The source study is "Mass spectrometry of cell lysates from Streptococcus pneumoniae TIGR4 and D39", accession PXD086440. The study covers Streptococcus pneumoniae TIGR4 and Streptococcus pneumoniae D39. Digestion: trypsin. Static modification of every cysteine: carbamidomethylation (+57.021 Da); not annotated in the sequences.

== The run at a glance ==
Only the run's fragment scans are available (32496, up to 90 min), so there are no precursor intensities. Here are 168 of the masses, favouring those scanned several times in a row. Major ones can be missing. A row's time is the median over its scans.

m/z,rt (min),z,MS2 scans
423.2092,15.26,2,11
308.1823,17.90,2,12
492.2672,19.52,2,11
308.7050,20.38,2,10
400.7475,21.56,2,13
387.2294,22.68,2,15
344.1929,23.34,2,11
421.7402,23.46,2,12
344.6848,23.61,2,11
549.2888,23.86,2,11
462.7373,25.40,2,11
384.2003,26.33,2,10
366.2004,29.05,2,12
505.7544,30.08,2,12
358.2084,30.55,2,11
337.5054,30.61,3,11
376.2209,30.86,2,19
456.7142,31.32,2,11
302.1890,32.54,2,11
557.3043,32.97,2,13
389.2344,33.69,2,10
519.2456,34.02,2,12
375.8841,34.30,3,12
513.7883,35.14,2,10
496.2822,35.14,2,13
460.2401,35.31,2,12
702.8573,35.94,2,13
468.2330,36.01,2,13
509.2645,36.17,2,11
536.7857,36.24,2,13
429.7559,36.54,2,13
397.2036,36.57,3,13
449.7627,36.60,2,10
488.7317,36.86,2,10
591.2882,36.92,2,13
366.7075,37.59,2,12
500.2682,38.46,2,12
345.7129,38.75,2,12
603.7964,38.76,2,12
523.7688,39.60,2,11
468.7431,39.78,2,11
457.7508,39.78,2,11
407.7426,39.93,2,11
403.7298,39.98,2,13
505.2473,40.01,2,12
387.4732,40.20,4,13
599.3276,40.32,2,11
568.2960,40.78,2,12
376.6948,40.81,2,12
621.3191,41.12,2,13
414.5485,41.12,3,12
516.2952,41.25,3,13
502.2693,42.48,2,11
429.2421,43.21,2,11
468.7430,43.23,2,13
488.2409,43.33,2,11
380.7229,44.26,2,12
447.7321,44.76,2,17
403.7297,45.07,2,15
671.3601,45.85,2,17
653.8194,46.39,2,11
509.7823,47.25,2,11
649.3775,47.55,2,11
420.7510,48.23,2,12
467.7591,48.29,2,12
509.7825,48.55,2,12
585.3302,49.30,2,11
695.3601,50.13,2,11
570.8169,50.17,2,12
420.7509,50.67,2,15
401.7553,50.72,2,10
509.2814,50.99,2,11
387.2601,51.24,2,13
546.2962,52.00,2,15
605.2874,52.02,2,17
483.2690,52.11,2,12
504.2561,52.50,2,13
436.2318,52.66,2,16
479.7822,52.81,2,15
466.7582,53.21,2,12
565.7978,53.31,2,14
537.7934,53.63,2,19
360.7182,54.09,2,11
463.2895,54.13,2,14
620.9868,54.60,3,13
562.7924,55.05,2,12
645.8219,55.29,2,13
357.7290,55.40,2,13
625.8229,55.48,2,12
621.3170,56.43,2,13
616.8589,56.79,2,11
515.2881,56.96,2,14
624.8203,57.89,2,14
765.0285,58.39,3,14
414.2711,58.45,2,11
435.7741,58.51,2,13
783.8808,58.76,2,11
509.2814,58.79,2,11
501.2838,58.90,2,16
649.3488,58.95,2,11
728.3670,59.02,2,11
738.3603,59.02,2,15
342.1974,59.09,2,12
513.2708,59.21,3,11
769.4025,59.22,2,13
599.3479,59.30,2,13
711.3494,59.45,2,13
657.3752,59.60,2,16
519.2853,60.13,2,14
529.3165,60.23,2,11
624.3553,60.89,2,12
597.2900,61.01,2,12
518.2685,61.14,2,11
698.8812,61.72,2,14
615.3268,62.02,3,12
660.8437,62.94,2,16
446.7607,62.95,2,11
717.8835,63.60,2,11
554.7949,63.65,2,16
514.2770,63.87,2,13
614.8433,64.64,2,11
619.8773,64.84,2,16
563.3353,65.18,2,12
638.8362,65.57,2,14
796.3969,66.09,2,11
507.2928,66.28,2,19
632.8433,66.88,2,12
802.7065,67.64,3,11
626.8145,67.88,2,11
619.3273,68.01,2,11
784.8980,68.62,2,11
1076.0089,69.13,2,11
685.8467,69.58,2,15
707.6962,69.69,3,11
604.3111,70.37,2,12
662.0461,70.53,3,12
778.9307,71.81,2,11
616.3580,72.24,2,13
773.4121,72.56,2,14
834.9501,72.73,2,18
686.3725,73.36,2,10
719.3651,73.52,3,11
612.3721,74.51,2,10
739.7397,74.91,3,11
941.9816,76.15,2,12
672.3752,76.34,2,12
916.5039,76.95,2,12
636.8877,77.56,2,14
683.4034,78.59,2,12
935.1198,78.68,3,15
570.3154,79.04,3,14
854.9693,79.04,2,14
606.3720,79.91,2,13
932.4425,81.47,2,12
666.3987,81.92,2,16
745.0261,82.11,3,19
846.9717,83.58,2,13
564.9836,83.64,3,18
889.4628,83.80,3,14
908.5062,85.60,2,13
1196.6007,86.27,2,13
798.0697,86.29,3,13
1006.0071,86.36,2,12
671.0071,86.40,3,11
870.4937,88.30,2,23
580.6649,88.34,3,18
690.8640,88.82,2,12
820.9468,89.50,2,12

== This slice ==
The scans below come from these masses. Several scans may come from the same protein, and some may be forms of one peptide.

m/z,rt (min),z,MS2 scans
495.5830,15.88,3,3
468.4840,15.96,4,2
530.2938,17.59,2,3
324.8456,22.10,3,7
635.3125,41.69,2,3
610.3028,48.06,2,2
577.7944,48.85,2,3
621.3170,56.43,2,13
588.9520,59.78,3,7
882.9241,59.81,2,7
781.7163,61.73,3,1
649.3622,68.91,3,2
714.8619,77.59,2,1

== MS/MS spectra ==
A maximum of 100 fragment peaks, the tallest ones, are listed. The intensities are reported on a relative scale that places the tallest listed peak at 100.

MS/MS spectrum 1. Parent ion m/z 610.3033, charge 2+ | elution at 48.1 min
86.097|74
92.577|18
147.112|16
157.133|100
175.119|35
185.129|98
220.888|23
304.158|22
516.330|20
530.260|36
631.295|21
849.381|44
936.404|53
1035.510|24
Best hit: AIVSSMTPEER
Probability: 0.99
Protein: Signal recognition particle protein (ffh, A0A0H2ZM11)
Marked peaks: 175.119 is y1, 304.158 is y2, 530.260 is y4, 631.295 is y5, 849.381 is y7, 936.404 is y8, 185.129 is b2, 157.133 is a2, 86.097 is Imm-L/I

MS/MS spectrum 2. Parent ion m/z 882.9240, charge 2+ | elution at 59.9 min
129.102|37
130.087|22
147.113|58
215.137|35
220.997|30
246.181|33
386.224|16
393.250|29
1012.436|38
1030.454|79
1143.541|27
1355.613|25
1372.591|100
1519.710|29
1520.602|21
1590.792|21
Best hit: ELTNDRDADINDFVK
Probability: 0.90
Protein: Small ribosomal subunit protein bS1 (rpsA, Q8CWR9)
Marked peaks: 147.113 is y1, 246.181 is y2, 393.250 is y3, 1030.454 is b9, 1143.541 is b10, 1372.591 is b12, 129.102 is y1-H2O, 130.087 is y1-NH3, 1012.436 is b9-H2O, 215.137 is a2

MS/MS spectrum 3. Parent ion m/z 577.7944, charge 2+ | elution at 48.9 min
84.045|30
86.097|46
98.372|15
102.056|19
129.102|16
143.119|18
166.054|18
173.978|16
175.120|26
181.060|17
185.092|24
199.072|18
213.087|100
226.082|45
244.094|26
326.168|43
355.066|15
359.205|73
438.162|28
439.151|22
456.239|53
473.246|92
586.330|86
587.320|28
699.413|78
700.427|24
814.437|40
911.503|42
Best hit: ENPDLLNPSR
Probability: 0.99
Protein: Signal recognition particle protein (ffh, A0A0H2ZM11)
Marked peaks: 175.120 is y1, 359.205 is y3, 473.246 is y4, 586.330 is y5, 699.413 is y6, 814.437 is y7, 911.503 is y8, 244.094 is b2, 226.082 is b2-H2O, 438.162 is b4-H2O, 439.151 is b4-NH3, 102.056 is a1, 185.092 is int(PS), 213.087 is int(PD), 84.045 is Imm-E-H2O, 86.097 is Imm-L/I

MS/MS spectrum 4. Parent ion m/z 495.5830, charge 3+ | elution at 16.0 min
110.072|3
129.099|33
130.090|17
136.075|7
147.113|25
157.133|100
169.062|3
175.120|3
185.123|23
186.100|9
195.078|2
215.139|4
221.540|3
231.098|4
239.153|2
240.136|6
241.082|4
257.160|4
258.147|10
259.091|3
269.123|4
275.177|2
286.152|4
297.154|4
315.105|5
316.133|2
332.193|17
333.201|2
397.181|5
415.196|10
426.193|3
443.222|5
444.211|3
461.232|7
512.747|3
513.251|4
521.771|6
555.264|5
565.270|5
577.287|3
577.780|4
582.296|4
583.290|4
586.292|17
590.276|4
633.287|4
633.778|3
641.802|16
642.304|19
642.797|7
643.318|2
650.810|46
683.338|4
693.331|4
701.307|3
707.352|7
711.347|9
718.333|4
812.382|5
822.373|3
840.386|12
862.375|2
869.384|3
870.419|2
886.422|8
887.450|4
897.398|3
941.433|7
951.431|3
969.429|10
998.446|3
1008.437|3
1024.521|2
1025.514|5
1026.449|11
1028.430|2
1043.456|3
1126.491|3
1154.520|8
Best hit: ALEERPAQEEGQK
Probability: 0.99
Protein: Small ribosomal subunit protein bS1 (rpsA, Q8CWR9)
Marked peaks: 147.113 is y1, 275.177 is y2, 332.193 is y3, 461.232 is y4, 590.276 is y5, 718.333 is y6, 886.422 is y8, 521.771 is y9 2+, 586.292 is y10 2+, 650.810 is y11 2+, 707.352 is y12 2+, 443.222 is b4, 1024.521 is b9, 512.747 is b9 2+, 577.287 is b10 2+, 257.160 is y2-H2O, 258.147 is y2-NH3, 444.211 is y4-NH3, 701.307 is y6-NH3, 869.384 is y8-NH3, 1025.514 is y9-NH3, 513.251 is y9-NH3 2+, 577.780 is y10-NH3 2+, 641.802 is y11-H2O 2+, 642.304 is y11-NH3 2+, 582.296 is b5-NH3, 157.133 is a2, 231.098 is int(EE-CO), 241.082 is int(EE-H2O), 259.091 is int(EE), 286.152 is int(ER), 297.154 is int(PAQ), 397.181 is int(EER-H2O), 415.196 is int(EER)

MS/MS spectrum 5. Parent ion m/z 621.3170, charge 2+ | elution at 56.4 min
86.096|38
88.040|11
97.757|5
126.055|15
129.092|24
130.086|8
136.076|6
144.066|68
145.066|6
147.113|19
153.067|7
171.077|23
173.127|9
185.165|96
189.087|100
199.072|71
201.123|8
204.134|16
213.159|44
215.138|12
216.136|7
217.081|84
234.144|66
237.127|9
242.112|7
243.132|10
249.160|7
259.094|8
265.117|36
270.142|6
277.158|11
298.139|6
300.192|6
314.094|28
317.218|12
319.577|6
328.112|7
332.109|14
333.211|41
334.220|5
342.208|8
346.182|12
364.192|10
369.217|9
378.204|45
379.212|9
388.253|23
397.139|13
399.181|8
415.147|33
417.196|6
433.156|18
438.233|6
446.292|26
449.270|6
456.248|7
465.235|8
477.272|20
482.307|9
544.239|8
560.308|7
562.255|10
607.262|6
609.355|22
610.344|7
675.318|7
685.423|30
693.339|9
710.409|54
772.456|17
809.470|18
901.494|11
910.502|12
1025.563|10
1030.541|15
Best hit: DTDTVTYLVSK
Probability: 0.99
Protein: Small ribosomal subunit protein bS1 (rpsA, Q8CWR9)
Marked peaks: 147.113 is y1, 234.144 is y2, 333.211 is y3, 446.292 is y4, 609.355 is y5, 710.409 is y6, 809.470 is y7, 1025.563 is y9, 217.081 is b2, 332.109 is b3, 433.156 is b4, 130.086 is y1-NH3, 216.136 is y2-H2O, 199.072 is b2-H2O, 314.094 is b3-H2O, 415.147 is b4-H2O, 88.040 is a1, 189.087 is a2, 173.127 is int(TV-CO), 201.123 is int(TV), 265.117 is int(TY), 300.192 is int(LVS), 378.204 is int(TYL), 417.196 is int(TDTV), 465.235 is int(TVTY), 477.272 is int(VTYL), 86.096 is Imm-L/I, 136.076 is Imm-Y
Apparently also in the isolation window: VLEESPSIAIGK, 2+, precursor 621.85. Ions: 204.134 is y2, 213.159 is b2, 317.218 is y3, 388.253 is y4, 685.423 is y7, 772.456 is y8, 901.494 is y9, 1030.541 is y10

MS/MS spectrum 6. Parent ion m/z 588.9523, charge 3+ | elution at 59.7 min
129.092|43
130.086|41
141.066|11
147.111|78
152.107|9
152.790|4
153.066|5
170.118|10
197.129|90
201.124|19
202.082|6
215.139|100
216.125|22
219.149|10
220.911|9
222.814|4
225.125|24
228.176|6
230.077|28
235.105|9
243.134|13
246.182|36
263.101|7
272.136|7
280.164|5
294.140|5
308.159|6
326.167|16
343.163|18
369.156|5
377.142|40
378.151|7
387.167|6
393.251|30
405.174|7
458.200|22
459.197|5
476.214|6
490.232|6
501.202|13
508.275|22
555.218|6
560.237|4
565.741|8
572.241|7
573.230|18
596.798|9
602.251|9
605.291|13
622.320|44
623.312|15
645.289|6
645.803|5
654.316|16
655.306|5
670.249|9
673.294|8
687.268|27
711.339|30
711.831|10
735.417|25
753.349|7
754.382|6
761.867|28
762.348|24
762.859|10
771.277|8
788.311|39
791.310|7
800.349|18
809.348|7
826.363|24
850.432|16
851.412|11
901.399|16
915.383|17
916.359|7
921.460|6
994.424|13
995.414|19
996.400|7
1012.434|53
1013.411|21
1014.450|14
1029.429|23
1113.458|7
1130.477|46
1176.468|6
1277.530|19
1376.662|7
The same neutral mass as scan 2, at another charge and at about the same time. The peaks in common include that scan's y1, y2 and y3.
Best hit: ELTNDRDADINDFVK
Probability: 0.99
Protein: Small ribosomal subunit protein bS1 (rpsA, Q8CWR9)
Marked peaks: 147.111 is y1, 246.182 is y2, 393.251 is y3, 197.129 is y3 2+, 508.275 is y4, 622.320 is y5, 735.417 is y6, 850.432 is y7, 921.460 is y8, 596.798 is y10 2+, 654.316 is y11 2+, 711.339 is y12 2+, 761.867 is y13 2+, 243.134 is b2, 130.086 is y1-NH3, 605.291 is y5-NH3, 645.803 is y11-NH3 2+, 753.349 is y13-NH3 2+, 225.125 is b2-H2O, 326.167 is b3-H2O, 826.363 is b7-H2O, 1012.434 is b9-H2O, 1013.411 is b9-NH3, 215.139 is a2, 202.082 is int(ND-CO), 230.077 is int(ND), 263.101 is int(DF), 272.136 is int(DR), 343.163 is int(DIN), 458.200 is int(DRDA), 476.214 is int(NDFV), 490.232 is int(INDF), 501.202 is int(NDRD)

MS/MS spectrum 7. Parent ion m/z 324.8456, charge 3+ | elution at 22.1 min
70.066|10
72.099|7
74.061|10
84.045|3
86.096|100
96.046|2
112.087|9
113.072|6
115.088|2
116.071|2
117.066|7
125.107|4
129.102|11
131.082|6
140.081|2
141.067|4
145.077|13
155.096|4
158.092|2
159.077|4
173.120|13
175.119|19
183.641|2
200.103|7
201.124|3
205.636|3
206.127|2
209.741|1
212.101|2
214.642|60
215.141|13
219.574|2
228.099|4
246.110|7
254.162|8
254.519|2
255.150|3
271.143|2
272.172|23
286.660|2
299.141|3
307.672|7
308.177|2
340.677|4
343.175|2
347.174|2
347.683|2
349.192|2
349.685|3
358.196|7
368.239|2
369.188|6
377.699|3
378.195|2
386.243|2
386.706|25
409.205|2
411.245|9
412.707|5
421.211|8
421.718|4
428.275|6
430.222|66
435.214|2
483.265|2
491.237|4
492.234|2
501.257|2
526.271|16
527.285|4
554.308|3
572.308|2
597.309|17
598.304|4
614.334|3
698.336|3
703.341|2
Best hit: LSGTADRPR
Probability: 0.99
Protein: Large ribosomal subunit protein uL18 (rplR, Q04MM0)
Marked peaks: 175.119 is y1, 272.172 is y2, 428.275 is y3, 214.642 is y3 2+, 614.334 is y5, 307.672 is y5 2+, 358.196 is y6 2+, 386.706 is y7 2+, 201.124 is b2, 430.222 is b5, 158.092 is y1-NH3, 254.162 is y2-H2O, 255.150 is y2-NH3, 411.245 is y3-NH3, 206.127 is y3-NH3 2+, 526.271 is y4-NH3, 597.309 is y5-NH3, 349.192 is y6-H2O 2+, 349.685 is y6-NH3 2+, 377.699 is y7-H2O 2+, 378.195 is y7-NH3 2+, 421.211 is y8-H2O 2+, 131.082 is int(GT-CO), 141.067 is int(GT-H2O), 159.077 is int(GT), 228.099 is int(SGT-H2O), 246.110 is int(SGT), 343.175 is int(ADR), 369.188 is int(DRP), 70.066 is Imm-P, 74.061 is Imm-T, 86.096 is Imm-L/I, 112.087 is Imm-R-NH3

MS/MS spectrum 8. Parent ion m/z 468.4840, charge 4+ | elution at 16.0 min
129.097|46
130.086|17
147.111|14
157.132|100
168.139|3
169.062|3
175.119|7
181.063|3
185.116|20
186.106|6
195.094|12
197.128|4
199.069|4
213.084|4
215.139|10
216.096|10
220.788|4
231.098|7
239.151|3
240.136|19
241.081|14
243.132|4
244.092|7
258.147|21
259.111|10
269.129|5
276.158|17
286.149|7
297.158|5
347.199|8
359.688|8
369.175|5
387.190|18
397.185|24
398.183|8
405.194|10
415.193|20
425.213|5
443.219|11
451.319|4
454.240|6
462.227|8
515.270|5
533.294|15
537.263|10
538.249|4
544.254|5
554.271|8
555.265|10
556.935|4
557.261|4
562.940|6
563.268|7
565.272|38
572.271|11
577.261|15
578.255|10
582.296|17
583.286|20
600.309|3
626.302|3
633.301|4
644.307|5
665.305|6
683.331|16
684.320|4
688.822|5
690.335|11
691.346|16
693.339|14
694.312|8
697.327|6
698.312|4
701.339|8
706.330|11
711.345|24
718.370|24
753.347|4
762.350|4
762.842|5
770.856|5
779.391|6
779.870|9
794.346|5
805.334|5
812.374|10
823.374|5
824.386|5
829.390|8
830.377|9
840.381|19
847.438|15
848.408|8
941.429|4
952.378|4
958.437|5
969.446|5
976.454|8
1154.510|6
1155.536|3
Against scan 4, this peptide measures about 386.18 Da heavier. Shared peaks include scan 4's b4 and y1. Shifted by that mass, divided by the ion's charge: that scan's y3 to 718.370 (y6 here), y5 to 976.454 (y8 here), y10 2+ to 779.391 (y13 2+ here).
Best hit: ALEERPAQEEGQKEEK
Probability: 0.99
Protein: Small ribosomal subunit protein bS1 (rpsA, Q8CWR9)
Marked peaks: 147.111 is y1, 276.158 is y2, 405.194 is y3, 533.294 is y4, 718.370 is y6, 359.688 is y6 2+, 976.454 is y8, 779.391 is y13 2+, 562.940 is y14 3+, 443.219 is b4, 130.086 is y1-NH3, 258.147 is y2-H2O, 387.190 is y3-H2O, 701.339 is y6-NH3, 829.390 is y7-H2O, 830.377 is y7-NH3, 958.437 is y8-H2O, 544.254 is y9-NH3 2+, 770.856 is y13-NH3 2+, 582.296 is b5-NH3, 157.132 is a2, 297.158 is int(PAQ), 397.185 is int(EER-H2O), 415.193 is int(EER), 454.240 is int(ERPA)

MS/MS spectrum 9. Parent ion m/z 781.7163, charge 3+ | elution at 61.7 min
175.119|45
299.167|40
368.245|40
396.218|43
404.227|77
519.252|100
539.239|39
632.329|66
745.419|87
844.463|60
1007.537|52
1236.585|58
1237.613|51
Best hit: QGLEQAQTNHNDYVLIDTAGR
Probability: 0.90
Protein: Signal recognition particle protein (ffh, A0A0H2ZM11)
Marked peaks: 175.119 is y1, 404.227 is y4, 519.252 is y5, 632.329 is y6, 745.419 is y7, 1007.537 is y9, 299.167 is b3, 539.239 is b5-NH3

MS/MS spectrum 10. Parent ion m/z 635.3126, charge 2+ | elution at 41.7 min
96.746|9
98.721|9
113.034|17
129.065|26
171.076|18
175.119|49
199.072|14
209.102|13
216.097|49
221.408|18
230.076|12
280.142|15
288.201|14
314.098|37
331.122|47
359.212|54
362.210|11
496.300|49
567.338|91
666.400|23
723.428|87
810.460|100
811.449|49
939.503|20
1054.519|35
Best hit: TNDESGVAHAIR
Probability: 0.99
Protein: Cof family protein (SP_1291, A0A0H2UQI8)
Marked peaks: 175.119 is y1, 288.201 is y2, 496.300 is y4, 567.338 is y5, 666.400 is y6, 723.428 is y7, 362.210 is y7 2+, 810.460 is y8, 939.503 is y9, 1054.519 is y10, 216.097 is b2, 331.122 is b3, 199.072 is b2-NH3, 314.098 is b3-NH3, 209.102 is int(AH), 230.076 is int(ND), 280.142 is int(AHA)

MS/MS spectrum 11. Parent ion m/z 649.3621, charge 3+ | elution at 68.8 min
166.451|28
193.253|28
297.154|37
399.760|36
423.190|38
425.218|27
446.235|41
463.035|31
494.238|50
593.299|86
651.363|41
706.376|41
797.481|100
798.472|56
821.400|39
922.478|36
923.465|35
Best hit: AVGHEVIDTLNPAQQIIK
Probability: 0.90
Protein: Signal recognition particle protein (ffh, A0A0H2ZM11)
Marked peaks: 797.481 is y7, 494.238 is b5, 593.299 is b6, 297.154 is b6 2+, 706.376 is b7, 821.400 is b8, 922.478 is b9

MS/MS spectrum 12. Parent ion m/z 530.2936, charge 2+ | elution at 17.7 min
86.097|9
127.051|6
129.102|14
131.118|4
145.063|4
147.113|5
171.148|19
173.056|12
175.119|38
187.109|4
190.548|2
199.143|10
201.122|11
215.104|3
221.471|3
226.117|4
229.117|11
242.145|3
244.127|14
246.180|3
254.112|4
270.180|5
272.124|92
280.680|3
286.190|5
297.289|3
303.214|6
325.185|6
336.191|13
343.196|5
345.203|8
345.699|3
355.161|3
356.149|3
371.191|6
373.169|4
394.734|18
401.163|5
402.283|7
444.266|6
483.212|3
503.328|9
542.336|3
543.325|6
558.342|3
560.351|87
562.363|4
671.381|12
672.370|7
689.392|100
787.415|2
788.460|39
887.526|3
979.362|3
Best hit: GDVVEGTVKR
Probability: 0.99
Protein: Small ribosomal subunit protein bS1 (rpsA, Q8CWR9)
Marked peaks: 175.119 is y1, 303.214 is y2, 402.283 is y3, 503.328 is y4, 560.351 is y5, 280.680 is y5 2+, 689.392 is y6, 345.203 is y6 2+, 788.460 is y7, 394.734 is y7 2+, 887.526 is y8, 444.266 is y8 2+, 173.056 is b2, 272.124 is b3, 371.191 is b4, 286.190 is y2-NH3, 542.336 is y5-H2O, 543.325 is y5-NH3, 671.381 is y6-H2O, 672.370 is y6-NH3, 336.191 is y6-H2O 2+, 254.112 is b3-H2O, 145.063 is a2, 244.127 is a3, 343.196 is a4, 171.148 is int(VV-CO), 187.109 is int(DV-CO), 199.143 is int(VV), 201.122 is int(TV), 215.104 is int(DV), 229.117 is int(VE)

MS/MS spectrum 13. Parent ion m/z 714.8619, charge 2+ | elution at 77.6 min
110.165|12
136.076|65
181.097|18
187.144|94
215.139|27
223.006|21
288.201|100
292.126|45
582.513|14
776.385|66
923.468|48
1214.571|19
Best hit: TIYQFPEFDIR
Probability: 0.90
Protein: Single-stranded-DNA-specific exonuclease RecJ (recJ, A0A0H2UP28)
Marked peaks: 288.201 is y2, 776.385 is y6, 923.468 is y7, 1214.571 is y9, 215.139 is b2, 187.144 is a2, 292.126 is int(YQ), 136.076 is Imm-Y

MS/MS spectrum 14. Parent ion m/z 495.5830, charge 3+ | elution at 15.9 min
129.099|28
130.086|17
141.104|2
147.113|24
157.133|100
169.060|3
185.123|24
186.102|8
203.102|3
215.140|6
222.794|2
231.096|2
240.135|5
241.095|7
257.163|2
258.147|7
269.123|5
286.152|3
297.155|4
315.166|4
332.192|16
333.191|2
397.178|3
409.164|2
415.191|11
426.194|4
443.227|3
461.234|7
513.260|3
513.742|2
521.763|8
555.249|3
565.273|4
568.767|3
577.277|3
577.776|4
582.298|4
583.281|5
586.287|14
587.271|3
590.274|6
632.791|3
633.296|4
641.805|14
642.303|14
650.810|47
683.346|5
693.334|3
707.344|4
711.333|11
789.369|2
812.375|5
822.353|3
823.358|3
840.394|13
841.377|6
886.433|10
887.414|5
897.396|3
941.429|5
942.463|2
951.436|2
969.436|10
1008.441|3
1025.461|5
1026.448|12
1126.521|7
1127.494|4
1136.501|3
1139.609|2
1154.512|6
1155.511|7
Same precursor as scan 4 and at about the same time. Recurring here: that scan's y3, y4, y5, y8, y9 2+, y10 2+, y11 2+ and y12 2+.
Best hit: ALEERPAQEEGQK
Probability: 0.99
Protein: Small ribosomal subunit protein bS1 (rpsA, Q8CWR9)
Marked peaks: 147.113 is y1, 332.192 is y3, 461.234 is y4, 590.274 is y5, 789.369 is y7, 886.433 is y8, 521.763 is y9 2+, 586.287 is y10 2+, 650.810 is y11 2+, 707.344 is y12 2+, 577.277 is b10 2+, 130.086 is y1-NH3, 258.147 is y2-NH3, 315.166 is y3-NH3, 443.227 is y4-H2O, 513.260 is y9-NH3 2+, 577.776 is y10-NH3 2+, 641.805 is y11-H2O 2+, 642.303 is y11-NH3 2+, 1136.501 is b10-NH3, 568.767 is b10-NH3 2+, 157.133 is a2, 286.152 is int(ER), 297.155 is int(PAQ), 415.191 is int(EER), 426.194 is int(PAQE)

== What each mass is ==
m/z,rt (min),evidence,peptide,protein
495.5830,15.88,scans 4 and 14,ALEERPAQEEGQK,rpsA
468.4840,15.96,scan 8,ALEERPAQEEGQKEEK,rpsA
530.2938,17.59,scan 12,GDVVEGTVKR,rpsA
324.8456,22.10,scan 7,LSGTADRPR,rplR
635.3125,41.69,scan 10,TNDESGVAHAIR,Cof family protein (A0A0H2UQI8)
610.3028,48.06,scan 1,AIVSSMTPEER,ffh
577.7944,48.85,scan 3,ENPDLLNPSR,ffh
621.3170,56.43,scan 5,DTDTVTYLVSK,rpsA
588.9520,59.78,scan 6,ELTNDRDADINDFVK,rpsA
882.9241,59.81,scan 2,ELTNDRDADINDFVK,rpsA
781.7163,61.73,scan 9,QGLEQAQTNHNDYVLIDTAGR,ffh
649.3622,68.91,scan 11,AVGHEVIDTLNPAQQIIK,ffh
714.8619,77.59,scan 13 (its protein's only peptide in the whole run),TIYQFPEFDIR,recJ (rests on one peptide)

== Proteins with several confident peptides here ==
- Scans 1, 3, 9 and 11: 4 peptides of Signal recognition particle protein (ffh, A0A0H2ZM11). These scans cover residues 60-77, 175-195 and 378-398 of its 523 residues.
- Scans 2, 4, 5, 6, 8, 12 and 14: 5 peptides of Small ribosomal subunit protein bS1 (rpsA, Q8CWR9). These scans cover residues 49-63, 80-90, 279-288 and 349-364 of its 400 residues.